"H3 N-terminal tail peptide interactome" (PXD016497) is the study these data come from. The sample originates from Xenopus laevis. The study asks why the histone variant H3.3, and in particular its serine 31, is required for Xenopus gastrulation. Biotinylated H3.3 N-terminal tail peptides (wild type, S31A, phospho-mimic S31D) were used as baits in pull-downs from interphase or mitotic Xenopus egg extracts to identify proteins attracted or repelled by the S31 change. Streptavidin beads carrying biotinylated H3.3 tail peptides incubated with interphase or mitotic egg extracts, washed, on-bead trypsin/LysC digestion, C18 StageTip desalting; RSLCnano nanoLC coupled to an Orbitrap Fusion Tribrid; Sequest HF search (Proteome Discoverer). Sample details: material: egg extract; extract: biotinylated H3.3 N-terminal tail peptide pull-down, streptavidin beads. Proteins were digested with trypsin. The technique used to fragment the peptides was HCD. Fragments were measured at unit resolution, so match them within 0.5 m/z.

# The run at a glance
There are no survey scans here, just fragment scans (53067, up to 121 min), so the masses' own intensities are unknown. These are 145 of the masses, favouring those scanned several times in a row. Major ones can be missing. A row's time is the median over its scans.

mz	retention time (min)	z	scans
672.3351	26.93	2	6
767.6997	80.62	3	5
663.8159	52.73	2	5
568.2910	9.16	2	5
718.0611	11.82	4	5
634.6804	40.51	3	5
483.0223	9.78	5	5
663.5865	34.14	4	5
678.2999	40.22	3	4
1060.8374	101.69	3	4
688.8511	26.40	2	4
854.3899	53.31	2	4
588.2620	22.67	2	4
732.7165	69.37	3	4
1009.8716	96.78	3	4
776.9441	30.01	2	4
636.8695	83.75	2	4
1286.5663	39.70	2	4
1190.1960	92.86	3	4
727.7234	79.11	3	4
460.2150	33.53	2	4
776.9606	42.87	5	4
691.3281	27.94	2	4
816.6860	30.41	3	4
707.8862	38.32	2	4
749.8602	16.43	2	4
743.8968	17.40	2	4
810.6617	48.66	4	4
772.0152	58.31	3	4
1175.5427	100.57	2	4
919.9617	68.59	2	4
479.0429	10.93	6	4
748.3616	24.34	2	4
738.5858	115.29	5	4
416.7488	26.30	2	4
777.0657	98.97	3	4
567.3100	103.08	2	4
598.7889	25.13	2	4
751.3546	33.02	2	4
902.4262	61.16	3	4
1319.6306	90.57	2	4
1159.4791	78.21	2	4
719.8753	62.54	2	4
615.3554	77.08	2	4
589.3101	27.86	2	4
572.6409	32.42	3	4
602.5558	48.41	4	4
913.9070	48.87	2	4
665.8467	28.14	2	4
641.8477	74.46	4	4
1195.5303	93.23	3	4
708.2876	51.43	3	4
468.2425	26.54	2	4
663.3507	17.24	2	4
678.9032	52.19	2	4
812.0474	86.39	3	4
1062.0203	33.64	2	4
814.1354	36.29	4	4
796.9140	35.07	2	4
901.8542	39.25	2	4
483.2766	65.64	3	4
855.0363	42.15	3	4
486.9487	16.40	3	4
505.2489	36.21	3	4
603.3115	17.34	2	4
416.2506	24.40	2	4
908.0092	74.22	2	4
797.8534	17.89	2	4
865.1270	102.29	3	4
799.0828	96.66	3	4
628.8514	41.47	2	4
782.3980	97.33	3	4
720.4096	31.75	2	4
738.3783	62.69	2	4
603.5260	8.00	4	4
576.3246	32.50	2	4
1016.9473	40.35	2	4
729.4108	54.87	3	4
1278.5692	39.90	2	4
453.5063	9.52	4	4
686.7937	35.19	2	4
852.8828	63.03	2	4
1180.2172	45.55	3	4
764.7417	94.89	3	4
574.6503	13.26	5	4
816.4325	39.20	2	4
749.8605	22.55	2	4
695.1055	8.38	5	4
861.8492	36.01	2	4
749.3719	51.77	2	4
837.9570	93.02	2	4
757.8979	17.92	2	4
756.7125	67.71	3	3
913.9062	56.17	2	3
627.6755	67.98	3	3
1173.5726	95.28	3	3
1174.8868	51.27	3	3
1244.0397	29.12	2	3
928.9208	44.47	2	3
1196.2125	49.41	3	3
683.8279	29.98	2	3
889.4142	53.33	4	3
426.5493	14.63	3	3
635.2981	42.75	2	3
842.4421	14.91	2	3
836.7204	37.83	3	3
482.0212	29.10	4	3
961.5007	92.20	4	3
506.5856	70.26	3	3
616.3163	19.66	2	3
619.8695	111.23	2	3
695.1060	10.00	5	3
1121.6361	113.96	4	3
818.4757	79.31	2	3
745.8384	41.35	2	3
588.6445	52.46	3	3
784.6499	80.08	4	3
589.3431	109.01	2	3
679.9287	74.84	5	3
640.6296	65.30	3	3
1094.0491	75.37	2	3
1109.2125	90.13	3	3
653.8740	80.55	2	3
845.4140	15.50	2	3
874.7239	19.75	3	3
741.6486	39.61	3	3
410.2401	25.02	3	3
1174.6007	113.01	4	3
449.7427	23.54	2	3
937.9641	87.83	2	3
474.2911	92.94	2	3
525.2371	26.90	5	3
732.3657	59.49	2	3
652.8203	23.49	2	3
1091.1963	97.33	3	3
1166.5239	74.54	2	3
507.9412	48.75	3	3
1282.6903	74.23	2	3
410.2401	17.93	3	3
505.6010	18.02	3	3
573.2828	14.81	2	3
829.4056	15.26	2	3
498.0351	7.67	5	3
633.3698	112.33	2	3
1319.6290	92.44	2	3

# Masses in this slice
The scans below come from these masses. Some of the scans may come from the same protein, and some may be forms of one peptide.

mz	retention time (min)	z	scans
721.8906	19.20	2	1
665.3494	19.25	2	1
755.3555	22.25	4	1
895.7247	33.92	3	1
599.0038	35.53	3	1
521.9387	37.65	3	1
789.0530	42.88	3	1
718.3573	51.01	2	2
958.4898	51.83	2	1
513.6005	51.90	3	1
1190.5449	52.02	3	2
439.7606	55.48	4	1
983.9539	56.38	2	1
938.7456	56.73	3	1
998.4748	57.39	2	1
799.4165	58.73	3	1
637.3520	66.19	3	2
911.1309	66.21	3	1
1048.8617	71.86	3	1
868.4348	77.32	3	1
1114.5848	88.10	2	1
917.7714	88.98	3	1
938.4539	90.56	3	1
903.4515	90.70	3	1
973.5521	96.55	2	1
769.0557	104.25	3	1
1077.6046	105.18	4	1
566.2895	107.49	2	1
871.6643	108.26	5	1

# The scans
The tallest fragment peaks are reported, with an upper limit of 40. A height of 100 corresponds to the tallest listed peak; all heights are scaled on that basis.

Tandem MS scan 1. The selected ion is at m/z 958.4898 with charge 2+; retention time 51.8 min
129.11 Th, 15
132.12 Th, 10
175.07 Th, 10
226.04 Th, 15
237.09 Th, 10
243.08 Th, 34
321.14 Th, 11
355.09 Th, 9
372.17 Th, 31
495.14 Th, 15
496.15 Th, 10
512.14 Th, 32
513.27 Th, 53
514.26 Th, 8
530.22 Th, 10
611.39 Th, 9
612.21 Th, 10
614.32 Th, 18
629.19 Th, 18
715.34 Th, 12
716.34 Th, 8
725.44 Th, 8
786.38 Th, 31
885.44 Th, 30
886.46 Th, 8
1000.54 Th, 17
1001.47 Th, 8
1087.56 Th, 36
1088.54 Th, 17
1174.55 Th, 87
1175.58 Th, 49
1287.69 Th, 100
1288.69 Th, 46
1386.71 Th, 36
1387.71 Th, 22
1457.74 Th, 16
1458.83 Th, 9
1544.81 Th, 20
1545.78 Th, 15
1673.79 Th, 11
Peak assignments:
* 175.07 = y1 +R
* 513.27 = y4 +PLQ
* 614.32 = y5 +T
* 715.34 = y6 +T
* 786.38 = y7 +A
* 885.44 = y8 +V
* 1000.54 = y9 +D
* 1087.56 = y10 +S
* 1174.55 = y11 +S
* 1287.69 = y12 +L
* 1386.71 = y13 +V
* 1457.74 = y14 +A
* 1544.81 = y15 +S
* 1673.79 = y16 +E
* 243.08 = b2 +NQ
* 372.17 = b3 +E
* 530.22 = b5 +SA
* 629.19 = b6 +V
* 226.04 = b2-17
* 355.09 = b3-17
* 512.14 = b5-18
* 612.21 = b6-17
* 725.44 = b7-17
* 514.26 = y4 M+1
* 886.46 = y8 M+1
* 1001.47 = y9 M+1
* 1088.54 = y10 M+1
* 1175.58 = y11 M+1
* 1288.69 = y12 M+1
* 1387.71 = y13 M+1
* 1458.83 = y14 M+1
* 1545.78 = y15 M+1
Proposed peptide: NQESAVLSSDVATTPLQR 99%
Source protein: Eukaryotic translation initiation factor 4E nuclear import factor 1 S homeolog isoform X1 (eif4enif1.S, A0A8J1LRY4)

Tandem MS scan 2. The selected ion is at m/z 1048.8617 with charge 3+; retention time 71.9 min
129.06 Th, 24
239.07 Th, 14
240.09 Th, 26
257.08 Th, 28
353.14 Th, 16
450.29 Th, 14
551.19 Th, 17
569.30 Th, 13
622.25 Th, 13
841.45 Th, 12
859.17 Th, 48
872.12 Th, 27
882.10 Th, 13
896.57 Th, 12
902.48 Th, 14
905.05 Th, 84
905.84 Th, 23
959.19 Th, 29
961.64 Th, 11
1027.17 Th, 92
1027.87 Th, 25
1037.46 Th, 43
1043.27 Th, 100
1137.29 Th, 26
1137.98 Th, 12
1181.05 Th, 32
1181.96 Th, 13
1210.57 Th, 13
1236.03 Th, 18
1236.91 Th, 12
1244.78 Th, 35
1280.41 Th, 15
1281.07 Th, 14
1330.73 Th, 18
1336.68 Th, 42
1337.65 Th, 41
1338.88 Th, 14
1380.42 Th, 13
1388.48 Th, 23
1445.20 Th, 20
Peak assignments:
* 450.29 = y4
* 902.48 = y15^2+
* 959.19 = y16^2+ +L
* 1137.29 = y20^2+
* 1181.05 = y21^2+ +S
* 1244.78 = y22^2+ +Q
* 1280.41 = y23^2+ +A
* 1330.73 = y24^2+ +T
* 1388.48 = y25^2+ +D
* 1445.20 = y26^2+ +L
* 257.08 = b2 +QQ
* 239.07 = b2-18
* 240.09 = b2-17
* 353.14 = b3-17
* 569.30 = b5-17
* 1210.57 = b12-18
* 129.06 = y1-18 or b2^2+
Proposed peptide: QQLDTAQSTAAILQDENQQLKQELSESK 90%
Source protein: General vesicular transport factor p115 (uso1.L, A0A1L8HV92)

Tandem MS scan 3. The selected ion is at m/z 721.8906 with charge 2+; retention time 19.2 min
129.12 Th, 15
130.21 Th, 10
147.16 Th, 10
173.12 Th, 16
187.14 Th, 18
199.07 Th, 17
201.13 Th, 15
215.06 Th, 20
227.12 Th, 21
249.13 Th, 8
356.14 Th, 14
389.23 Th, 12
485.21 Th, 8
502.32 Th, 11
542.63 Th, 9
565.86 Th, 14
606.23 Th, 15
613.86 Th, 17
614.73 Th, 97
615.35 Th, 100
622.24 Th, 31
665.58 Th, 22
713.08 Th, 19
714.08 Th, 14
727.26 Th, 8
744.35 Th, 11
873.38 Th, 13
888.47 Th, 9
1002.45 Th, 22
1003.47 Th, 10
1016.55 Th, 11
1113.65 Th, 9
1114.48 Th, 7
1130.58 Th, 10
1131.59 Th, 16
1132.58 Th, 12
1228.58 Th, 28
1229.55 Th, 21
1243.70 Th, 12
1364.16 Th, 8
Peak assignments:
* 147.16 = y1 +K
* 389.23 = y3 +NK
* 502.32 = y4 +L
* 615.35 = y5 +I
* 744.35 = y6 +E
* 873.38 = y7 +E
* 1002.45 = y8 +E
* 1131.59 = y9 +E
* 1228.58 = y10 +P
* 614.73 = y10^2+
* 665.58 = y11^2+ +T
* 215.06 = b2 +LT
* 129.12 = y1-18
* 485.21 = y4-17
* 727.26 = y6-17
* 187.14 = a2
* 713.08 = parent-18^2+
* 1003.47 = y8 M+1
* 1132.58 = y9 M+1
* 1229.55 = y10 M+1
Proposed peptide: LTPEEEEILNKK 99%
Source protein: Small ribosomal subunit protein eS8 (rps8, Q7SYU0)

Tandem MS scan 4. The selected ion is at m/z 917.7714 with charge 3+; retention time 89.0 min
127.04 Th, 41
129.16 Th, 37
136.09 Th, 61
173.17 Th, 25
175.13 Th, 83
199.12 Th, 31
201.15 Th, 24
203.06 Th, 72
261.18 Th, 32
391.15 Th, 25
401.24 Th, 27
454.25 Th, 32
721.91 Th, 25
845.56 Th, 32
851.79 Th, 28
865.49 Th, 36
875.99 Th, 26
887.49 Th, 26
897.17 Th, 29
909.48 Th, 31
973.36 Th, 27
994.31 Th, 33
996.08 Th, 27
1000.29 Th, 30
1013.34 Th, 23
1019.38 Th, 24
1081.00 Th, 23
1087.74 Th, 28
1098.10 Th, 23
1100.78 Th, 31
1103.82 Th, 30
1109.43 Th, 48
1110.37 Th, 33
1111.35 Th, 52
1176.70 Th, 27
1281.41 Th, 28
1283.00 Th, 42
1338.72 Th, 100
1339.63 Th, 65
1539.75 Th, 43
Peak assignments:
* 454.25 = y4
* 994.31 = y8
* 1109.43 = y9 +D
* 1281.41 = y11 +TA
* 1338.72 = y12 +G
* 1000.29 = y18^2+
* 721.91 = y19^3+ +Y
* 203.06 = b2 +AM
* 129.16 = y1-18
* 401.24 = b4-18
* 175.13 = a2
* 391.15 = a4
* 136.09 = immonium Y
* 1110.37 = y9 M+1
* 1339.63 = y12 M+1
Proposed peptide: AMESLGYNLYASLGTADFYTEHGIK 90%
Source protein: Multifunctional protein CAD (cad.L, A0A8J1KQN7)

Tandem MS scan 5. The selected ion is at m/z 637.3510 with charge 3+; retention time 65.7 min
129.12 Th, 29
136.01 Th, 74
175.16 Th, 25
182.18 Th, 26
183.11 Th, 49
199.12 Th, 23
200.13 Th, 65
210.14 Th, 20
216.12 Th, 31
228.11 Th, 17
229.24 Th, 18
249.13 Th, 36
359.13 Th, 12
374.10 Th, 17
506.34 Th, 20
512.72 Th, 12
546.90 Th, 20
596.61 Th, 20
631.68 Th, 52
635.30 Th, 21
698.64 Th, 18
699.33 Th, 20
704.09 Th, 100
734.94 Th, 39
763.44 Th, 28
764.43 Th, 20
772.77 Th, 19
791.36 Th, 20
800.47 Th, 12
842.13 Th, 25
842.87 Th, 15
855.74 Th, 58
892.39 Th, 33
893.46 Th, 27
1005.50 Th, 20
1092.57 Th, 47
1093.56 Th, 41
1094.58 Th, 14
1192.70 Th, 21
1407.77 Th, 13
Peak assignments:
* 175.16 = y1 +R
* 359.13 = y3 +LA
* 506.34 = y4 +F
* 635.30 = y5 +E
* 763.44 = y6 +K
* 892.39 = y7 +E
* 1005.50 = y8 +I
* 1092.57 = y9 +S
* 546.90 = y9^2+
* 596.61 = y10^2+ +V
* 704.09 = y12^2+ +SQ
* 842.13 = y14^2+ +YI
* 228.11 = b2 +QV
* 210.14 = b2-18
* 374.10 = b3-17
* 800.47 = b7-18
* 200.13 = a2
* 631.68 = parent-18^3+
* 136.01 = immonium Y
Proposed peptide: QVYISQVSIEKEFLAR 99%
Source protein: Protein transport protein Sec31A (XELAEV_18037117mg, A0A974CBZ2)

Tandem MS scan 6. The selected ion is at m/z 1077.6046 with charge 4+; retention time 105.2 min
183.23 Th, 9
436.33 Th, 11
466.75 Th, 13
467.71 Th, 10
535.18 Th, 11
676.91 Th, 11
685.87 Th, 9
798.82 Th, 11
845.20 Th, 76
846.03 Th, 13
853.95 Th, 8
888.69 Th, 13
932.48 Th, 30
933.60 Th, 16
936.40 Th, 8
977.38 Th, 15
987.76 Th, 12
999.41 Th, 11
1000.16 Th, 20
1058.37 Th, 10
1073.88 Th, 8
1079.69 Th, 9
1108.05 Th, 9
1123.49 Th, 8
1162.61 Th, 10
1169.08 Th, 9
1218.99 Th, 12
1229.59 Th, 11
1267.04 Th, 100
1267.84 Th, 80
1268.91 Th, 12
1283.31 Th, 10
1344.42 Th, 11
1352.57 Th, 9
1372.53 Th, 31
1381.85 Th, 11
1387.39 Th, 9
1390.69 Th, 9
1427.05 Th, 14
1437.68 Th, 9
Peak assignments:
* 932.48 = y8
* 466.75 = y8^2+
* 1267.04 = y23^2+
* 845.20 = y23^3+
* 977.38 = b9
* 1427.05 = y26-18^2+
* 183.23 = b2-18
* 933.60 = y8 M+1
Proposed peptide: ISLSFNSLDPFGTGQPLPPLQVPQQVAQTTVIPPLKKPPR via the M+1 peak 35%; ISLSFNSLDPFGTGQPLPPLQVPQ[Deamidated]QVAQTTVIPPLKKPPR 10%; ISLSFNSLDPFGTGQPLPPLQVPQQVAQ[Deamidated]TTVIPPLKKPPR 5%; ISLSFNSLDPFGTGQPLPPLQVPQQ[Deamidated]VAQTTVIPPLKKPPR 5%
Either deamidation, or the instrument picked a heavier isotope.
Source protein: Protein transport protein Sec31A (XELAEV_18037117mg, A0A974CBZ2), if the peptide is right

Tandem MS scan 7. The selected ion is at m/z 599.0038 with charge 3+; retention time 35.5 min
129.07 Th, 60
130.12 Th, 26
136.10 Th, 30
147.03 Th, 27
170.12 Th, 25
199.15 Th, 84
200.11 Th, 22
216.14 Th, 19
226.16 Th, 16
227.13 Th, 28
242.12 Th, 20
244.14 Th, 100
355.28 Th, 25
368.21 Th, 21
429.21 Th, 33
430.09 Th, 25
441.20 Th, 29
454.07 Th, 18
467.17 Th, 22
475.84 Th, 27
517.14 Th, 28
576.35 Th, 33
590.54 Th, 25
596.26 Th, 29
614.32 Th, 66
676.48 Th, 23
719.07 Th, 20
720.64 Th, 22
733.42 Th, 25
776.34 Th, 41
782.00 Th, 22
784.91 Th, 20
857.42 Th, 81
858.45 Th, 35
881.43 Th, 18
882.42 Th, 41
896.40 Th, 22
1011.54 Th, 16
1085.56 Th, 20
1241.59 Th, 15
Peak assignments:
* 147.03 = y1 +K
* 244.14 = y2 +P
* 857.42 = y8
* 429.21 = y8^2+
* 1085.56 = y10 +EV
* 1241.59 = y12 +GV
* 784.91 = y15^2+ +QAQ
* 227.13 = b2 +LL
* 355.28 = b3 +Q
* 776.34 = b15^2+
* 129.07 = y1-18
* 226.16 = y2-18
* 676.48 = y13-18^2+
* 199.15 = a2
* 858.45 = y8 M+1
Proposed peptide: LLQAQGVEVPSKDSVPK 99%
Source protein: Eukaryotic translation initiation factor 5B (LOC108709719, A0A8J1MFI4)

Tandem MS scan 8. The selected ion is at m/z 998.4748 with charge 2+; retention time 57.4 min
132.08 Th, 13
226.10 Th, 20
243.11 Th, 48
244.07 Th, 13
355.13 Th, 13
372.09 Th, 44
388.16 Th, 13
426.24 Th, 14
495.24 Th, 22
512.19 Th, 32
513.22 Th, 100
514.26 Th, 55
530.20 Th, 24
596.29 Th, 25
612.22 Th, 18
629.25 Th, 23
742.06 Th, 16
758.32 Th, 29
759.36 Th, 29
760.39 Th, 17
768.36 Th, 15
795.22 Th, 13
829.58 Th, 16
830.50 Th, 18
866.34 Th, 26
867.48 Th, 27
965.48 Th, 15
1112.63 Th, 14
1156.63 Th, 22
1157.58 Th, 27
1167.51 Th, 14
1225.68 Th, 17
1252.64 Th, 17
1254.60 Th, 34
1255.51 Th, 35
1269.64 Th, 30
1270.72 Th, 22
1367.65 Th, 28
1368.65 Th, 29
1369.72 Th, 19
Relative to scan 1, the neutral mass is about 79.97 Da heavier. Recurring here: that scan's b2, b3, b5, b6 and y4. Shifted by that mass: that scan's y6 to 795.22, y7 to 866.34, y8 to 965.48, y10 to 1167.51, y11 to 1254.60.
Peak assignments:
* 513.22 = y4
* 795.22 = y6 +TT[Phospho]
* 866.34 = y7 +A
* 965.48 = y8 +V
* 1167.51 = y10 +SD
* 1254.60 = y11 +S
* 1367.65 = y12 +L
* 243.11 = b2 +NQ
* 372.09 = b3 +E
* 530.20 = b5 +SA
* 629.25 = b6 +V
* 495.24 = y4-18
* 596.29 = y5-98
* 768.36 = y7-98
* 867.48 = y8-98
* 1156.63 = y11-98
* 1269.64 = y12-98
* 1368.65 = y13-98
* 226.10 = b2-17
* 355.13 = b3-17
* 512.19 = b5-18
* 612.22 = b6-17
* 1270.72 = y12-98 M+1
* 1369.72 = y13-98 M+1
Proposed peptide: NQESAVLSSDVATT[Phospho]PLQR 90%; NQESAVLSSDVAT[Phospho]TPLQR 5%
The fragments leave the site open.
Source protein: Eukaryotic translation initiation factor 4E nuclear import factor 1 S homeolog isoform X1 (eif4enif1.S, A0A8J1LRY4)

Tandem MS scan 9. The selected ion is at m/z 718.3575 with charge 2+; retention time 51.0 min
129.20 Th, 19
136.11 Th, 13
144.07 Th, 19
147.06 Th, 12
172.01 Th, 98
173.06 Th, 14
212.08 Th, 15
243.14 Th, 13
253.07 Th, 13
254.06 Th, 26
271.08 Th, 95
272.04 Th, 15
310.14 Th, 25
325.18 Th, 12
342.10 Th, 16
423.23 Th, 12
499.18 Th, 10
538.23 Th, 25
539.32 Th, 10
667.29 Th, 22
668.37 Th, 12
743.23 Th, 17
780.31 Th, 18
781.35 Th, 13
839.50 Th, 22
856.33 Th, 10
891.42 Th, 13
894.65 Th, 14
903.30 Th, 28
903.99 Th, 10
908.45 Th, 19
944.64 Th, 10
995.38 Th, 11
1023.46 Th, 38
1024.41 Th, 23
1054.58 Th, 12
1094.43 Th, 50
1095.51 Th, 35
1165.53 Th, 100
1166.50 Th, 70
Peak assignments:
* 147.06 = y1 +K
* 310.14 = y2 +Y
* 423.23 = y3 +I
* 538.23 = y4 +D
* 667.29 = y5 +E
* 780.31 = y6 +L
* 908.45 = y7 +Q
* 1023.46 = y8 +D
* 1094.43 = y9 +A
* 1165.53 = y10 +A
* 172.01 = b2 +NG
* 271.08 = b3 +V
* 342.10 = b4 +A
* 891.42 = y7-17
* 253.07 = b3-18
* 254.06 = b3-17
* 325.18 = b4-17
* 995.38 = b10-18
* 144.07 = a2
* 243.14 = a3
* 136.11 = immonium Y
* 539.32 = y4 M+1
* 668.37 = y5 M+1
* 1024.41 = y8 M+1
* 1095.51 = y9 M+1
* 1166.50 = y10 M+1
Proposed peptide: NGVAADQLEDIYK 99%
Source protein: Large ribosomal subunit protein uL18B (rpl5-b, P15126)

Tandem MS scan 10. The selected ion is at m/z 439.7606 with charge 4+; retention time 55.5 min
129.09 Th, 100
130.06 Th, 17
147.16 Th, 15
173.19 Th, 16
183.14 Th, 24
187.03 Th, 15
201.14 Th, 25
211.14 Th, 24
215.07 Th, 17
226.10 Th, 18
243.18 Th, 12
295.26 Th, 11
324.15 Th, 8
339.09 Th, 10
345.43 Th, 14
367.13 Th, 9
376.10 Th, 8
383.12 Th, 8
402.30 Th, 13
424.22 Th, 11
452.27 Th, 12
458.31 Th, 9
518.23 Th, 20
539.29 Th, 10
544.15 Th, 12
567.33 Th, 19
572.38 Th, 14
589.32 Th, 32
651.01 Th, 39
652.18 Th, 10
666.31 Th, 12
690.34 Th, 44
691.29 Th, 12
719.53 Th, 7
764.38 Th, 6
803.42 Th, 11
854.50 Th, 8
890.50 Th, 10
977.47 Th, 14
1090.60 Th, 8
Peak assignments:
* 147.16 = y1 +K
* 518.23 = y4 +NKE
* 589.32 = y5 +A
* 295.26 = y5^2+
* 690.34 = y6 +T
* 803.42 = y7 +L
* 890.50 = y8 +S
* 977.47 = y9 +S
* 1090.60 = y10 +L
* 651.01 = y12^2+ +PL
* 215.07 = b2 +VD
* 666.31 = b6
* 129.09 = y1-18
* 187.03 = a2
* 402.30 = y7^2+ or y11^3+
* 691.29 = y6 M+1
Proposed peptide: VDLKPLLSSLTANKEK 99%
Source protein: Eukaryotic translation initiation factor 4E nuclear import factor 1 S homeolog isoform X1 (eif4enif1.S, A0A8J1LRY4)

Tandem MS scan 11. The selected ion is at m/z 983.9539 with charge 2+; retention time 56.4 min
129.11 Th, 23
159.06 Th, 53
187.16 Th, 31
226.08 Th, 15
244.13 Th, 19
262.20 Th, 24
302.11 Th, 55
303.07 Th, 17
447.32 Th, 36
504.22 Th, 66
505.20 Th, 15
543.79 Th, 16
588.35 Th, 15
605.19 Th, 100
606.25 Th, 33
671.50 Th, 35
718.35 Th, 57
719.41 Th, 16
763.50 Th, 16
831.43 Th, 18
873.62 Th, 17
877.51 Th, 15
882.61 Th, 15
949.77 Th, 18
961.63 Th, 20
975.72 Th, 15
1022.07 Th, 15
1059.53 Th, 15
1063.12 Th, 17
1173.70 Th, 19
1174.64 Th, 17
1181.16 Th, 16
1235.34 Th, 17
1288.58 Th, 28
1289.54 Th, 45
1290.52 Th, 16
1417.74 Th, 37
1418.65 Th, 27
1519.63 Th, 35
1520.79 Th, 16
Peak assignments:
* 262.20 = y2 +DK
* 447.32 = y4 +GQ
* 504.22 = y5 +G
* 605.19 = y6 +T
* 718.35 = y7 +L
* 831.43 = y8 +L
* 1059.53 = y10 +NN
* 1173.70 = y11 +N
* 1288.58 = y12 +D
* 1417.74 = y13 +E
* 187.16 = b2 +SV
* 302.11 = b3 +D
* 129.11 = y1-18
* 244.13 = y2-18
* 588.35 = y6-17
* 159.06 = a2
* 505.20 = y5 M+1
* 606.25 = y6 M+1
* 719.41 = y7 M+1
* 1174.64 = y11 M+1
* 1418.65 = y13 M+1
Proposed peptide: SVDFTEDNNNLLTGGQDK 99%
Source protein: a variant or close relative of Serine-threonine kinase receptor-associated protein (XELAEV_18016577mg, A0A974HS18)

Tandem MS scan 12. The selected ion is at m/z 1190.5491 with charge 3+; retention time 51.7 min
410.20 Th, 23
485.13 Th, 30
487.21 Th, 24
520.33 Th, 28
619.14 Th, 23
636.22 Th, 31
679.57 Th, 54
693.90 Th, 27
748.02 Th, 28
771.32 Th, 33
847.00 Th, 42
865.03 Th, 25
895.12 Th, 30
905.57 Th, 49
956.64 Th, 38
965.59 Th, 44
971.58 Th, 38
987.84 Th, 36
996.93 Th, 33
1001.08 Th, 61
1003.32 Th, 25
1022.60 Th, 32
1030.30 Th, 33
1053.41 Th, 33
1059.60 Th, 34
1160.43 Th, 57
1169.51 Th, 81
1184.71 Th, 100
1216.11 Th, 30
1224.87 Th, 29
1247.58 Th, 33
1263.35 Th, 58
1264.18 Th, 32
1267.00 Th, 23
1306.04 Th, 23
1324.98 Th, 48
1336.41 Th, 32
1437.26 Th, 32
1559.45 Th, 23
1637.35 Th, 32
Peak assignments: none
Proposed peptide: unknown

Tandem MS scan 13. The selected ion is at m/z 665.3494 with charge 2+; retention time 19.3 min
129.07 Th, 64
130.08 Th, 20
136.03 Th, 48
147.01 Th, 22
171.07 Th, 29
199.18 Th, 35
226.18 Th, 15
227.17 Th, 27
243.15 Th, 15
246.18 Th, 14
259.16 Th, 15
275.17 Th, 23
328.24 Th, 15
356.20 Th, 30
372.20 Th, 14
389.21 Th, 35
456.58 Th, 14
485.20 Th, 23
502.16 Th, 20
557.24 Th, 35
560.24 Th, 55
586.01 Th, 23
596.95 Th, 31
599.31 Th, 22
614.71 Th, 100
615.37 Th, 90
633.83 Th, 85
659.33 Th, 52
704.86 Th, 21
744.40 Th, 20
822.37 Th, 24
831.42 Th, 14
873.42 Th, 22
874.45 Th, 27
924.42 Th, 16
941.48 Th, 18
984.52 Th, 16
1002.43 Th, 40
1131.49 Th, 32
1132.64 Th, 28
Relative to scan 3, the neutral mass is about 113.08 Da lighter. The peaks in common include scan 3's y3, y4, y5, y6, y7, y8, y9 and y10^2+.
Peak assignments:
* 147.01 = y1 +K
* 275.17 = y2 +K
* 389.21 = y3 +N
* 502.16 = y4 +L
* 615.37 = y5 +I
* 744.40 = y6 +E
* 873.42 = y7 +E
* 1002.43 = y8 +E
* 1131.49 = y9 +E
* 614.71 = y10^2+ +P
* 199.18 = b2 +TP
* 328.24 = b3 +E
* 941.48 = b8
* 129.07 = y1-18
* 372.20 = y3-17
* 485.20 = y4-17
* 984.52 = y8-18
* 171.07 = a2
* 1132.64 = y9 M+1
Proposed peptide: TPEEEEILNKK 99%
Source protein: Small ribosomal subunit protein eS8 (rps8, Q7SYU0)

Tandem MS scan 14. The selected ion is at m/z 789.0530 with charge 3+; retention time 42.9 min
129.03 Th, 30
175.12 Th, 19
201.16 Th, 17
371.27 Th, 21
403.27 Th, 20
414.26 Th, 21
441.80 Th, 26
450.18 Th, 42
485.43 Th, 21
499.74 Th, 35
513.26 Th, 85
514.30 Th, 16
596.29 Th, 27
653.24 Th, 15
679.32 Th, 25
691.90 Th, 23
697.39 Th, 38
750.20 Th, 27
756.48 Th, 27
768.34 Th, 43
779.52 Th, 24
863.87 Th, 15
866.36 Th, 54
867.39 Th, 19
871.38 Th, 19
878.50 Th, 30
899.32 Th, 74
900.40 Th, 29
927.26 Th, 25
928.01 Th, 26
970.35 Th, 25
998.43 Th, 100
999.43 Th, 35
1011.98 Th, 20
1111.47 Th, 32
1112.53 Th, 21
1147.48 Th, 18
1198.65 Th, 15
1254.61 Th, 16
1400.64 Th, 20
Against scan 8, the neutral mass is about 369.20 Da heavier. Shared peaks include that scan's y4, y7 and y11. Moved by the same mass: that scan's b5 to 899.32 (b8 here).
Peak assignments:
* 175.12 = y1 +R
* 513.26 = y4 +PLQ
* 866.36 = y7 +ATT[Phospho]
* 1254.61 = y11
* 371.27 = b6^2+
* 899.32 = b8 +SA
* 450.18 = b8^2+
* 499.74 = b9^2+ +V
* 1111.47 = b10 +L
* 1198.65 = b11 +S
* 1400.64 = b13 +SD
* 927.26 = b17^2+
* 596.29 = y5-98
* 697.39 = y6-98
* 768.34 = y7-98
* 691.90 = b13-18^2+
* 871.38 = a8
* 970.35 = a9
* 750.20 = b14^2+ or y20-18^3+
* 998.43 = b9 or y18^2+
* 756.48 = parent-98^3+
* 514.30 = y4 M+1
* 867.39 = y7 M+1
* 900.40 = b8 M+1
* 1112.53 = b10 M+1
Proposed peptide: VNRNQESAVLSSDVATT[Phospho]PLQR 98%
Source protein: Eukaryotic translation initiation factor 4E nuclear import factor 1 S homeolog isoform X1 (eif4enif1.S, A0A8J1LRY4)

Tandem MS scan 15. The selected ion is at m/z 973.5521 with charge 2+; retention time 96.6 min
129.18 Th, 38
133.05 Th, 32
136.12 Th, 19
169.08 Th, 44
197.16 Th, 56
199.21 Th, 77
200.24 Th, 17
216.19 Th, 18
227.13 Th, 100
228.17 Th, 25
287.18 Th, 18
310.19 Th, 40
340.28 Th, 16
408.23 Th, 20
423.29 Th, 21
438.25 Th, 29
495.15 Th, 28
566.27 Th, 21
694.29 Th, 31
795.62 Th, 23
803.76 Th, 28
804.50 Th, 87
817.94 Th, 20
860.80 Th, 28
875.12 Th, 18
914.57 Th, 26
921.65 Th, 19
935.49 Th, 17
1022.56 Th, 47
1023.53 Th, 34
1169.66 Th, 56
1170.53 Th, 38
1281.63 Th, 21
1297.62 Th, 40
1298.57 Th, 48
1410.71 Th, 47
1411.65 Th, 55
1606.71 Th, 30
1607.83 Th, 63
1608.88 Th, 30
Peak assignments:
* 408.23 = y4
* 495.15 = y5 +S
* 566.27 = y6 +A
* 694.29 = y7 +Q
* 935.49 = y9 +QI
* 1022.56 = y10 +S
* 1169.66 = y11 +F
* 1297.62 = y12 +Q
* 1410.71 = y13 +L
* 1606.71 = y15 +PV
* 803.76 = y15^2+
* 860.80 = y16^2+ +L
* 227.13 = b2 +LL
* 340.28 = b3 +L
* 216.19 = y2-18
* 1607.83 = b15-18
* 199.21 = a2
* 1023.53 = y10 M+1
* 1170.53 = y11 M+1
* 1608.88 = b15-18 M+1
Proposed peptide: LLLPVLQFSQIQASSSKS 99%
Source protein: protein NOXP20 isoform X1 (fam114a1.L, A0A1L8HTP8)

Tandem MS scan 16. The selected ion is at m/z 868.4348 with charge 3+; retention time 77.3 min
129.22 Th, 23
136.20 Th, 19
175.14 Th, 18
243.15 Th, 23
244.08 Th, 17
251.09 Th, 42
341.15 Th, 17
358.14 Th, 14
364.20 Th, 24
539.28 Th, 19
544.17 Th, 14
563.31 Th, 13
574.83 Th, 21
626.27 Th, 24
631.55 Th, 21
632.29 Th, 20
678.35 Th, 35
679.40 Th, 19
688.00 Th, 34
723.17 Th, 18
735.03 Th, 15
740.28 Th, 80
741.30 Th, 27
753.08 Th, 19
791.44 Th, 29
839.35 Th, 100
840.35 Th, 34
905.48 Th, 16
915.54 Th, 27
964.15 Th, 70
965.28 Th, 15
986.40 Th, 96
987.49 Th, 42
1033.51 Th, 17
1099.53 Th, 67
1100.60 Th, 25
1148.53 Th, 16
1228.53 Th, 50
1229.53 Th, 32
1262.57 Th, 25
Peak assignments:
* 175.14 = y1 +R
* 539.28 = y4 +YNS
* 626.27 = y5 +S
* 740.28 = y6 +N
* 839.35 = y7 +V
* 986.40 = y8 +F
* 1099.53 = y9 +L
* 1228.53 = y10 +E
* 251.09 = b2 +LH
* 364.20 = b3 +I
* 563.31 = b5 +AQ
* 678.35 = b6 +D
* 791.44 = b7 +I
* 905.48 = b8 +N
* 1033.51 = b9 +Q
* 1148.53 = b10 +D
* 574.83 = b10^2+
* 1262.57 = b11 +N
* 632.29 = b11^2+
* 753.08 = b13^2+ +LE
* 358.14 = y3-18
* 723.17 = y6-17
* 136.20 = immonium Y
* 679.40 = b6 M+1
* 741.30 = y6 M+1
* 840.35 = y7 M+1
* 987.49 = y8 M+1
* 1100.60 = y9 M+1
* 1229.53 = y10 M+1
Proposed peptide: LHIAQDINQDNLELFVNSYNSR 99%
Source protein: Protein NDRG3 (ndrg3, Q6GQL1)

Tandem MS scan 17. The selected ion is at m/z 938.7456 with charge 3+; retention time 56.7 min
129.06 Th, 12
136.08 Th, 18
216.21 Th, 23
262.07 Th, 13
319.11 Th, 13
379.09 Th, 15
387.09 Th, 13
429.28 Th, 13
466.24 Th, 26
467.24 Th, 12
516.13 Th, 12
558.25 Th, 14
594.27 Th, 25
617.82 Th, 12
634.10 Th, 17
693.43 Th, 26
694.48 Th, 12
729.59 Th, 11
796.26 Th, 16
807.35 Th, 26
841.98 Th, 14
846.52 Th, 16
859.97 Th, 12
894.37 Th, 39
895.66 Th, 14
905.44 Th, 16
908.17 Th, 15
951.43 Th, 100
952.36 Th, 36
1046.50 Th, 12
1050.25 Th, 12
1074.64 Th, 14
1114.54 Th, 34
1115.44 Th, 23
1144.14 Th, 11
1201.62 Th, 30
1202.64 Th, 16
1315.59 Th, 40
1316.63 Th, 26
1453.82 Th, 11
Peak assignments:
* 379.09 = y3 +GFR
* 466.24 = y4 +S
* 594.27 = y5 +Q
* 693.43 = y6 +V
* 894.37 = y8 +SN
* 951.43 = y9 +G
* 1114.54 = y10 +Y
* 1201.62 = y11 +S
* 1315.59 = y12 +N
* 216.21 = b2 +SQ
* 387.09 = b4 +NG
* 516.13 = b5-18
* 841.98 = b16-18^2+
* 807.35 = y7 or b15^2+
* 136.08 = immonium Y
* 694.48 = y6 M+1
* 952.36 = y9 M+1
* 1115.44 = y10 M+1
* 1202.64 = y11 M+1
* 1316.63 = y12 M+1
Proposed peptide: SQNGFGAQNYNGNFNSYGSNVQSGFR 90%
Source protein: Probable ATP-dependent RNA helicase DDX5 (ddx5.L, Q9I8S3)

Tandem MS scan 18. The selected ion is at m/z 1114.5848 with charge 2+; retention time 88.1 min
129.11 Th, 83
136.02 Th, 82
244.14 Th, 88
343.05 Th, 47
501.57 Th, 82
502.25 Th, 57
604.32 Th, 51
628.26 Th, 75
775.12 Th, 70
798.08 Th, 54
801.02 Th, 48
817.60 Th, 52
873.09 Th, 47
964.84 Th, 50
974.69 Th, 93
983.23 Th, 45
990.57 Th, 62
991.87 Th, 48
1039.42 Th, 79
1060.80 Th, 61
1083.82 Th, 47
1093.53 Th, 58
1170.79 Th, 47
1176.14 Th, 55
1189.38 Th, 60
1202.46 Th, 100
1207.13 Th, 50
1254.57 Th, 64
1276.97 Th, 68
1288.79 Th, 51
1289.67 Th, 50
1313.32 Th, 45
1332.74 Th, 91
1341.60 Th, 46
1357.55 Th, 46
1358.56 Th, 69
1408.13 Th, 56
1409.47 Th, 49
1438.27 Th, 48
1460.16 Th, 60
Peak assignments: none
Proposed peptide: unknown

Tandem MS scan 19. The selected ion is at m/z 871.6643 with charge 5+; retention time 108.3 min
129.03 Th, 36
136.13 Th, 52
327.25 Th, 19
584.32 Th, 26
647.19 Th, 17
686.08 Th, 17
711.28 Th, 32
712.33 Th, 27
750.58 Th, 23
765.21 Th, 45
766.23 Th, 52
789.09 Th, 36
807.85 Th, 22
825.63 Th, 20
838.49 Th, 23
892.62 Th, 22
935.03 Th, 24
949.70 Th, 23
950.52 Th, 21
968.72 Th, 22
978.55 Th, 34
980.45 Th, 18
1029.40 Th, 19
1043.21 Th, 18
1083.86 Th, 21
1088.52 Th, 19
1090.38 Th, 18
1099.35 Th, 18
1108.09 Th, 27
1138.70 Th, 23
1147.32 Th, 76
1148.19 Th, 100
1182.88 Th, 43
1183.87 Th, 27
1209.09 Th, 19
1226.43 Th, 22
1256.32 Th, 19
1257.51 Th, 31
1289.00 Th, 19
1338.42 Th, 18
Peak assignments:
* 980.45 = y8
* 1147.32 = y19^2+
* 765.21 = y19^3+
* 1182.88 = y20^2+ +A
* 789.09 = y20^3+
* 1256.32 = y21^2+ +F
* 711.28 = b7
* 129.03 = y1-18
* 327.25 = a4
* 584.32 = a6
* 136.13 = immonium Y
Proposed peptide: LAGLEQVIPSLGQNSGNYFAPIQFEERADKVDILEILHK via the M+2 peak 35%; LAGLEQ[Deamidated]VIPSLGQNSGNYFAPIQFEERADKVDILEILHK via the M+1 peak 10%; LAGLEQVIPSLGQN[Deamidated]SGNYFAPIQFEERADKVDILEILHK via the M+1 peak 5%
Either deamidation, or the instrument picked a heavier isotope.
Source protein: Eukaryotic translation initiation factor 4E nuclear import factor 1 S homeolog isoform X1 (eif4enif1.S, A0A8J1LRY4), if the peptide is right

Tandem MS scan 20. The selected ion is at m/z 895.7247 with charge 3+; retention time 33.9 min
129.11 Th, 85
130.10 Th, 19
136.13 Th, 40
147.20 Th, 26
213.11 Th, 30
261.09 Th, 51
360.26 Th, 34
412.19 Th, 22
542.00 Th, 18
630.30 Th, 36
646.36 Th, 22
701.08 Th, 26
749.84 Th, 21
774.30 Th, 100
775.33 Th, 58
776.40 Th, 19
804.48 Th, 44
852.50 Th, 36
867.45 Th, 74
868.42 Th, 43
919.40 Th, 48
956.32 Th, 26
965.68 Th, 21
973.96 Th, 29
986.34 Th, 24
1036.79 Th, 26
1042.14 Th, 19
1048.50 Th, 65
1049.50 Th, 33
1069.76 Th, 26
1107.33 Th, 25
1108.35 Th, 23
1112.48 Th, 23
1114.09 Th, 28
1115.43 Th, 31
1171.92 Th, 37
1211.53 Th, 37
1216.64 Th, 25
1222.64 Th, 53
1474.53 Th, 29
Peak assignments:
* 147.20 = y1 +K
* 261.09 = y2 +N
* 360.26 = y3 +V
* 630.30 = y6 +GNV
* 804.48 = y8 +SS
* 919.40 = y9 +D
* 1048.50 = y10 +E
* 1211.53 = y11 +Y
* 956.32 = y17^2+
* 646.36 = b5
* 774.30 = b6 +Q
* 986.34 = b8 +PD
* 1216.64 = b10 +TE
* 1474.53 = b12 +EE
* 1114.09 = b19^2+
* 129.11 = y1-18
* 136.13 = immonium Y
* 775.33 = b6 M+1
* 1049.50 = y10 M+1
Proposed peptide: SSERWQPDTEEEYEDSSGNVVNK 99%
Source protein: LOC495359 protein (sf3a3.S, Q5U561)

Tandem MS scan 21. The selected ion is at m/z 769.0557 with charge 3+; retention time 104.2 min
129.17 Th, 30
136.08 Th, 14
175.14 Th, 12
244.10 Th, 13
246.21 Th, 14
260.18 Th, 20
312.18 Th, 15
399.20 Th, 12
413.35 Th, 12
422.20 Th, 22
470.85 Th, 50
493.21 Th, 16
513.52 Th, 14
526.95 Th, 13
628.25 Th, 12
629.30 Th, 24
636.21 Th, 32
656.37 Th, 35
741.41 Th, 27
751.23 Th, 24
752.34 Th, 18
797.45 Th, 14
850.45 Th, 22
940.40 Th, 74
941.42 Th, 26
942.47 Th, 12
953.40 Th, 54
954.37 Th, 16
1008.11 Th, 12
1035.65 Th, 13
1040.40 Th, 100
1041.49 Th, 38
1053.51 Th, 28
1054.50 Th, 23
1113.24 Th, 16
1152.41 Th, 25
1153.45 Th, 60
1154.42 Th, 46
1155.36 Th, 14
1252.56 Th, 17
Peak assignments:
* 175.14 = y1 +R
* 246.21 = y2 +A
* 636.21 = y5 +NFE
* 751.23 = y6 +D
* 850.45 = y7 +V
* 953.40 = y8 +C
* 1040.40 = y9 +S
* 1153.45 = y10 +L
* 1252.56 = y11 +V
* 629.30 = b7
* 413.35 = b9^2+ +PV
* 940.40 = b10 +D
* 470.85 = b10^2+
* 1053.51 = b11 +L
* 797.45 = a9
* 941.42 = b10 M+1
* 954.37 = y8 M+1
* 1041.49 = y9 M+1
* 1054.50 = b11 M+1
* 1154.42 = y10 M+1
Proposed peptide: GGLKEGSPVDLVLSCVDNFEAR 99%
Source protein: Ubiquitin-like modifier-activating enzyme 5 (uba5, Q3KQ23)

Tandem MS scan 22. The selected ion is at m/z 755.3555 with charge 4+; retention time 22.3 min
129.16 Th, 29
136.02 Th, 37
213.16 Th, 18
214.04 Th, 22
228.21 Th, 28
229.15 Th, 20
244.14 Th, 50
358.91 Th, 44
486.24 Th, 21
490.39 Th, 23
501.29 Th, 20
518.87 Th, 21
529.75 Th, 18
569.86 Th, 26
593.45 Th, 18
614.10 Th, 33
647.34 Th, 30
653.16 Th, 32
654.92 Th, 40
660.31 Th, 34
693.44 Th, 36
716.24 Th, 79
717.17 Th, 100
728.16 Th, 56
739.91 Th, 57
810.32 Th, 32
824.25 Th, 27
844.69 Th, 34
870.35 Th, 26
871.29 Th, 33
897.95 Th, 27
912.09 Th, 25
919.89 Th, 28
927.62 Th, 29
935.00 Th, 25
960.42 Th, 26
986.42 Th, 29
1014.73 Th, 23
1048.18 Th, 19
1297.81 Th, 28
Peak assignments:
* 490.39 = y4
* 716.24 = y6 +PE
* 358.91 = y6^2+
* 844.69 = y7 +Q
* 647.34 = y11^2+
* 228.21 = b2 +VQ
* 654.92 = b12^2+
* 986.42 = b18^2+
* 1014.73 = b19^2+ +G
* 739.91 = b14-18^2+
* 919.89 = b17-18^2+ or b25^3+
Proposed peptide: VQLGKDNHSSQNSTTQMNGFQPEEVSR 90%
Source protein: General vesicular transport factor p115 (uso1.L, A0A1L8HV92)

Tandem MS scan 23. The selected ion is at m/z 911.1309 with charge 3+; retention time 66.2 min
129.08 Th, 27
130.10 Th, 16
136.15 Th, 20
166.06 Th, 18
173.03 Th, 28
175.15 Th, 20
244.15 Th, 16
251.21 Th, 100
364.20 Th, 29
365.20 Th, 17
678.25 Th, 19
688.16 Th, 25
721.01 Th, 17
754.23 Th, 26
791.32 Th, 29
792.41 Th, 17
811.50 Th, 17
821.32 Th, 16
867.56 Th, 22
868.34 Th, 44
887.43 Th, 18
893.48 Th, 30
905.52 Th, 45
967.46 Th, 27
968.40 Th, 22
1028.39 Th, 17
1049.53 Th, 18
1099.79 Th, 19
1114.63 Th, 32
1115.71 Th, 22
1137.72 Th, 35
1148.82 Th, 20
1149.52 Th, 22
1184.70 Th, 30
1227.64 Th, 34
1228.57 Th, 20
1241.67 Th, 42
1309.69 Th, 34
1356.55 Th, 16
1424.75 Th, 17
Compared with scan 16, the neutral mass is about 128.09 Da heavier. Recurring here: scan 16's b2, b3, b6 and b7. Moved by the same mass: that scan's y5 to 754.23 (y6 here), y6 to 868.34 (y7 here), y7 to 967.46 (y8 here), y9 to 1227.64 (y10 here), y10 to 1356.55 (y11 here).
Peak assignments:
* 754.23 = y6
* 868.34 = y7 +N
* 967.46 = y8 +V
* 1227.64 = y10 +LF
* 1356.55 = y11 +E
* 1149.52 = y19^2+
* 1184.70 = y20^2+ +A
* 1309.69 = y22^2+ +HI
* 251.21 = b2 +LH
* 364.20 = b3 +I
* 678.25 = b6 +AQD
* 791.32 = b7 +I
* 688.16 = b12^2+
* 129.08 = y1-18
* 887.43 = b8-18
* 1114.63 = y9 or b19^2+
* 136.15 = immonium Y
* 1228.57 = y10 M+1
Proposed peptide: LHIAQDINQDNLELFVNSYNSRK 99%
Source protein: Protein NDRG3 (ndrg3, Q6GQL1)

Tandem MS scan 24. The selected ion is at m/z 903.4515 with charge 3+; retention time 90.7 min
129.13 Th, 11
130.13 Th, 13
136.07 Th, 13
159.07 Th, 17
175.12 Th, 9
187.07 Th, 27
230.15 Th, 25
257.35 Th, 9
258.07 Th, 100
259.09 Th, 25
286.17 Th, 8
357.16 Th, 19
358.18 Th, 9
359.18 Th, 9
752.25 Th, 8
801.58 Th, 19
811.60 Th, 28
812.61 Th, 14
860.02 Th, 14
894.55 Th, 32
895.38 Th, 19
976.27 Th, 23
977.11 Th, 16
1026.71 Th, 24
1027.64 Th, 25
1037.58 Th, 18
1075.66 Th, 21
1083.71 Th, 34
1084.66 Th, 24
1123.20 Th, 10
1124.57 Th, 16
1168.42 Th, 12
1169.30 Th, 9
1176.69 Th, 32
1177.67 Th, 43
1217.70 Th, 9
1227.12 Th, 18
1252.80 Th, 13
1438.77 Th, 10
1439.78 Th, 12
Peak assignments:
* 175.12 = y1 +R
* 359.18 = y3 +AI
* 811.60 = y7
* 1252.80 = y11
* 1438.77 = y13 +AD
* 801.58 = y14^2+ +Y
* 894.55 = y16^2+ +AD
* 976.27 = y17^2+ +Y
* 1026.71 = y18^2+ +T
* 1083.71 = y19^2+ +N
* 1176.69 = y20^2+ +W
* 258.07 = b2 +AW
* 357.16 = b3 +V
* 230.15 = a2
* 136.07 = immonium Y
* 159.07 = immonium W
* 812.61 = y7 M+1
Proposed peptide: AWVWNTYADYADESPKPELLAIR 99%
Source protein: Ran-specific GTPase-activating protein (ranbp1.L, A0A8J0TPF7)

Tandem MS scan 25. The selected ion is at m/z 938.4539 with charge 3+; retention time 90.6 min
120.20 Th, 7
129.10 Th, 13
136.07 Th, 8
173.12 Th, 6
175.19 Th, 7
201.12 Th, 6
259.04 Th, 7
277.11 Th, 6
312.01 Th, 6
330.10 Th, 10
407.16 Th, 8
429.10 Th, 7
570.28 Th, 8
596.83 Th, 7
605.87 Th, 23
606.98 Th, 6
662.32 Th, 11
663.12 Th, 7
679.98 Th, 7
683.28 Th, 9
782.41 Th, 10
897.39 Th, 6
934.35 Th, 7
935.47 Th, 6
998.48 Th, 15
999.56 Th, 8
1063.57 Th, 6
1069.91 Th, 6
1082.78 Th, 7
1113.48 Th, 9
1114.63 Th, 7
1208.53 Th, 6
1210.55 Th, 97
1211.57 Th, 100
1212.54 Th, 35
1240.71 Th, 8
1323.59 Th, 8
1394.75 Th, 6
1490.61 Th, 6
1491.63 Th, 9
Peak assignments:
* 175.19 = y1 +R
* 407.16 = y3 +MT
* 570.28 = y4 +Y
* 683.28 = y5 +L
* 782.41 = y6 +V
* 897.39 = y7 +D
* 998.48 = y8 +T
* 1113.48 = y9 +D
* 1210.55 = y10 +P
* 605.87 = y10^2+
* 1323.59 = y11 +L
* 662.32 = y11^2+
* 1394.75 = y12 +A
* 1490.61 = b13
* 259.04 = y2-17
* 120.20 = immonium F
* 136.07 = immonium Y
* 999.56 = y8 M+1
* 1114.63 = y9 M+1
Proposed peptide: GIKQEEFESIEEALPDTDVLYMTR 90%
Source protein: Multifunctional protein CAD (cad.L, A0A8J1KQN7)

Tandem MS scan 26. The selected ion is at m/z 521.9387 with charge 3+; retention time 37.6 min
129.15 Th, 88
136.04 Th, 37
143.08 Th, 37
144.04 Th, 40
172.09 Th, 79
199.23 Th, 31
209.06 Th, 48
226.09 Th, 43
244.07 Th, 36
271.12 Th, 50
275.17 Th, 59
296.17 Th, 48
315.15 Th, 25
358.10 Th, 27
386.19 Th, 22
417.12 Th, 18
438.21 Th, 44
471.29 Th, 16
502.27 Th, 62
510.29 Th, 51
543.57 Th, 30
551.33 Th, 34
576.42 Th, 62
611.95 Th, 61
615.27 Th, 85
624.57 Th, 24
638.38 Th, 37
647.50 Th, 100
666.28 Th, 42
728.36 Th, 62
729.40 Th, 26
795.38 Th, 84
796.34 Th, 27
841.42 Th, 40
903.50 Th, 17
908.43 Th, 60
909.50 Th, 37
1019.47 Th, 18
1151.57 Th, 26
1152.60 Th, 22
Against scan 9, the neutral mass is about 128.09 Da heavier. The peaks in common include that scan's b2 and b3. Shifted by that mass: that scan's y1 to 275.17 (y2 here), y2 to 438.21 (y3 here), y3 to 551.33 (y4 here), y4 to 666.28 (y5 here), y5 to 795.38 (y6 here).
Peak assignments:
* 275.17 = y2 +KK
* 438.21 = y3 +Y
* 551.33 = y4 +I
* 666.28 = y5 +D
* 795.38 = y6 +E
* 908.43 = y7 +L
* 1151.57 = y9 +DQ
* 576.42 = y9^2+
* 611.95 = y10^2+ +A
* 647.50 = y11^2+ +A
* 172.09 = b2 +NG
* 271.12 = b3 +V
* 129.15 = y1-18
* 1019.47 = y8-17
* 144.04 = a2
* 136.04 = immonium Y
* 796.34 = y6 M+1
* 909.50 = y7 M+1
* 1152.60 = y9 M+1
Proposed peptide: NGVAADQLEDIYKK 99%
Source protein: Large ribosomal subunit protein uL18B (rpl5-b, P15126)

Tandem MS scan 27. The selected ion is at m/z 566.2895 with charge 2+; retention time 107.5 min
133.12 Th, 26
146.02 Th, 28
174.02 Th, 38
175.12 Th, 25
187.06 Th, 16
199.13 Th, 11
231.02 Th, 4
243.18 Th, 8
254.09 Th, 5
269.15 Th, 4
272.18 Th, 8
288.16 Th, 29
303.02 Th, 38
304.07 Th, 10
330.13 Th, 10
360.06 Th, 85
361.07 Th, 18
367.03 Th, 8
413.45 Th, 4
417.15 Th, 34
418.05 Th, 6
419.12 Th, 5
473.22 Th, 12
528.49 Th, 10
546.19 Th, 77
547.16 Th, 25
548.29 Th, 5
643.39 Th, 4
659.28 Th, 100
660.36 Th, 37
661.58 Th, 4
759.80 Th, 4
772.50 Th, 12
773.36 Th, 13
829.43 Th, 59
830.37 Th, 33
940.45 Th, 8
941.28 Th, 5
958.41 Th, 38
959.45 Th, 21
Peak assignments:
* 288.16 = y2 +LR
* 417.15 = y3 +E
* 546.19 = y4 +E
* 659.28 = y5 +I
* 330.13 = y5^2+
* 772.50 = y6 +L
* 829.43 = y7 +G
* 958.41 = y8 +E
* 174.02 = b1 +[Acetyl]-M
* 303.02 = b2 +E
* 360.06 = b3 +G
* 473.22 = b4 +L
* 940.45 = y8-18
* 146.02 = a1
* 361.07 = b3 M+1
* 418.05 = y3 M+1
* 547.16 = y4 M+1
* 660.36 = y5 M+1
* 830.37 = y7 M+1
* 941.28 = y8-18 M+1
* 959.45 = y8 M+1
Proposed peptide: [Acetyl]-MEGLIEELR 99%
Source protein: Ubiquitin-like modifier-activating enzyme 5 (uba5, Q3KQ23)

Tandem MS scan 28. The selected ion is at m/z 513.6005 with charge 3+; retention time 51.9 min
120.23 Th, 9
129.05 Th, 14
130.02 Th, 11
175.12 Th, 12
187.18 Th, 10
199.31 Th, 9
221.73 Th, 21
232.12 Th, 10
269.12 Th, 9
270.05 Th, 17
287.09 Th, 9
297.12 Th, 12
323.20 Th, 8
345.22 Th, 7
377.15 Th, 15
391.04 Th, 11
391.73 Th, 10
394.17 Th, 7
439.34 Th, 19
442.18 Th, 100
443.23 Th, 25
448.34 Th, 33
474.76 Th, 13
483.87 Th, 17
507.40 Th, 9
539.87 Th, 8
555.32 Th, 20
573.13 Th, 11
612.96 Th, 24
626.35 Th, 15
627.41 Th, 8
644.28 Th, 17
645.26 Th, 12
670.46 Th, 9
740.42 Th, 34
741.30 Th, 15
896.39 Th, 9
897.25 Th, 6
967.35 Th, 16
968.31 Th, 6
Peak assignments:
* 175.12 = y1 +R
* 232.12 = y2 +G
* 345.22 = y3 +L
* 442.18 = y4 +P
* 221.73 = y4^2+
* 555.32 = y5 +L
* 626.35 = y6 +A
* 740.42 = y7 +N
* 439.34 = y8^2+ +H
* 474.76 = y9^2+ +A
* 612.96 = y11^2+ +FE
* 297.12 = b2-18
* 573.13 = b4-18
* 644.28 = b5-18
* 448.34 = b7-18^2+
* 967.35 = b8-17
* 483.87 = b8-18^2+
* 287.09 = a2
* 443.23 = y4 M+1
* 627.41 = y6 M+1
* 741.30 = y7 M+1
* 968.31 = b8-17 M+1
Proposed peptide: QWFEAHNALPLGR 99%
Source protein: a variant or close relative of Small ribosomal subunit protein eS8 (rps8, Q7SYU0)

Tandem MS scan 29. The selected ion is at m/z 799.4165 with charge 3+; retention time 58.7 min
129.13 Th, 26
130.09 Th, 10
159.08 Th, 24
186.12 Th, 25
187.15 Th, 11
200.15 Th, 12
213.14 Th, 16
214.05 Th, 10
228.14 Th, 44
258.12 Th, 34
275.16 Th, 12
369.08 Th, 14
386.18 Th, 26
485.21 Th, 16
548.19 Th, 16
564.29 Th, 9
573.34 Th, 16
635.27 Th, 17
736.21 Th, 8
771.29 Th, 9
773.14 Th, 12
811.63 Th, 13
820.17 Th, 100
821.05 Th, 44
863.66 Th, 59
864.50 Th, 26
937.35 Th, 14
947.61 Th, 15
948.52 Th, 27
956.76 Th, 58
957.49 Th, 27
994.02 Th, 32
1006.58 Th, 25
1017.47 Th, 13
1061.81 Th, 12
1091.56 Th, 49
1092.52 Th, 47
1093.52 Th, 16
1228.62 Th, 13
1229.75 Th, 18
Peak assignments:
* 564.29 = y6
* 635.27 = y7 +A
* 1091.56 = y11
* 1228.62 = y12 +H
* 736.21 = y14^2+ +NQ
* 771.29 = y15^2+ +A
* 820.17 = y16^2+ +P
* 863.66 = y17^2+ +S
* 956.76 = y18^2+ +W
* 258.12 = b3 +SAV
* 386.18 = b4 +Q
* 485.21 = b5 +V
* 129.13 = y1-18
* 200.15 = y2-18
* 947.61 = y18-18^2+
* 369.08 = b4-17
Proposed peptide: SAVQVWSPANQHPVFLATGTSAK 99%
Source protein: Protein transport protein Sec31A (XELAEV_18037117mg, A0A974CBZ2)

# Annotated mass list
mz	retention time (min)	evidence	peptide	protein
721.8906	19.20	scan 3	LTPEEEEILNKK	rps8
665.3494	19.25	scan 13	TPEEEEILNKK	rps8
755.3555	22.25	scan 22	VQLGKDNHSSQNSTTQMNGFQPEEVSR	uso1.L
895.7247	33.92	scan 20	SSERWQPDTEEEYEDSSGNVVNK	sf3a3.S
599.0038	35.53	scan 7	LLQAQGVEVPSKDSVPK	Eukaryotic translation initiation factor 5B (A0A8J1MFI4)
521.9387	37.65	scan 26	NGVAADQLEDIYKK	rpl5-b
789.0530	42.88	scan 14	VNRNQESAVLSSDVATT[Phospho]PLQR	eif4enif1.S
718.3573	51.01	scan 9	NGVAADQLEDIYK	rpl5-b
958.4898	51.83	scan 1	NQESAVLSSDVATTPLQR	eif4enif1.S
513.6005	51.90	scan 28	QWFEAHNALPLGR	a variant or close relative of rps8
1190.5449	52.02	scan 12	unassigned	-
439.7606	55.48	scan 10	VDLKPLLSSLTANKEK	eif4enif1.S
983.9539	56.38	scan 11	SVDFTEDNNNLLTGGQDK	a variant or close relative of Serine-threonine kinase receptor-associated protein (A0A974HS18)
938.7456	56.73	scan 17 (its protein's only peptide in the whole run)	SQNGFGAQNYNGNFNSYGSNVQSGFR	ddx5.L (rests on one peptide)
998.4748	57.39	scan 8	NQESAVLSSDVATT[Phospho]PLQR (site uncertain)	eif4enif1.S
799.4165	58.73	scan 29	SAVQVWSPANQHPVFLATGTSAK	Protein transport protein Sec31A (A0A974CBZ2)
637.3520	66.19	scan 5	QVYISQVSIEKEFLAR	Protein transport protein Sec31A (A0A974CBZ2)
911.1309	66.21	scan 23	LHIAQDINQDNLELFVNSYNSRK	ndrg3
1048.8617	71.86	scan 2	QQLDTAQSTAAILQDENQQLKQELSESK	uso1.L
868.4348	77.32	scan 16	LHIAQDINQDNLELFVNSYNSR	ndrg3
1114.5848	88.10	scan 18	unassigned	-
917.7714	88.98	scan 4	AMESLGYNLYASLGTADFYTEHGIK	cad.L
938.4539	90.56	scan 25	GIKQEEFESIEEALPDTDVLYMTR	cad.L
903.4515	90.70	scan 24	AWVWNTYADYADESPKPELLAIR	ranbp1.L
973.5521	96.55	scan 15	LLLPVLQFSQIQASSSKS	fam114a1.L
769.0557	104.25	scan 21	GGLKEGSPVDLVLSCVDNFEAR	uba5
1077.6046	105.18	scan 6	ISLSFNSLDPFGTGQPLPPLQVPQQVAQTTVIPPLKKPPR via the M+1 peak (only a guess)	Protein transport protein Sec31A (A0A974CBZ2), if the peptide is right
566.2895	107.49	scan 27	[Acetyl]-MEGLIEELR	uba5
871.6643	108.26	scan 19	LAGLEQVIPSLGQNSGNYFAPIQFEERADKVDILEILHK via the M+2 peak (only a guess)	eif4enif1.S, if the peptide is right

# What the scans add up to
- Scans 1, 8, 10 and 14: 3 peptides of Eukaryotic translation initiation factor 4E nuclear import factor 1 S homeolog isoform X1 (eif4enif1.S, A0A8J1LRY4). These scans cover residues 431-446 and 527-547 of its 983 residues. Scan 19 may belong here too.
- Scans 2 and 22: 2 peptides of General vesicular transport factor p115 (uso1.L, A0A1L8HV92). These scans cover residues 715-741 and 876-903 of its 966 residues.
- Scans 3, 13 and 28: 3 peptides of Small ribosomal subunit protein eS8 (rps8, Q7SYU0) or of its close relatives.
- Scans 4 and 25: 2 peptides of Multifunctional protein CAD (cad.L, A0A8J1KQN7). These scans cover residues 1341-1365 and 2146-2169 of its 2248 residues.
- Scans 5 and 29: 2 peptides of Protein transport protein Sec31A (XELAEV_18037117mg, A0A974CBZ2). These scans cover residues 9-31 and 423-438 of its 1213 residues. Scan 6 may belong here too.
- Scans 9 and 26: 2 peptides of Large ribosomal subunit protein uL18B (rpl5-b, P15126). These scans cover residues 229-242 of its 296 residues.
- Scans 16 and 23: 2 peptides of Protein NDRG3 (ndrg3, Q6GQL1). These scans cover residues 211-233 of its 375 residues.
- Scans 21 and 27: 2 peptides of Ubiquitin-like modifier-activating enzyme 5 (uba5, Q3KQ23). These scans cover residues 1-9 and 161-182 of its 397 residues.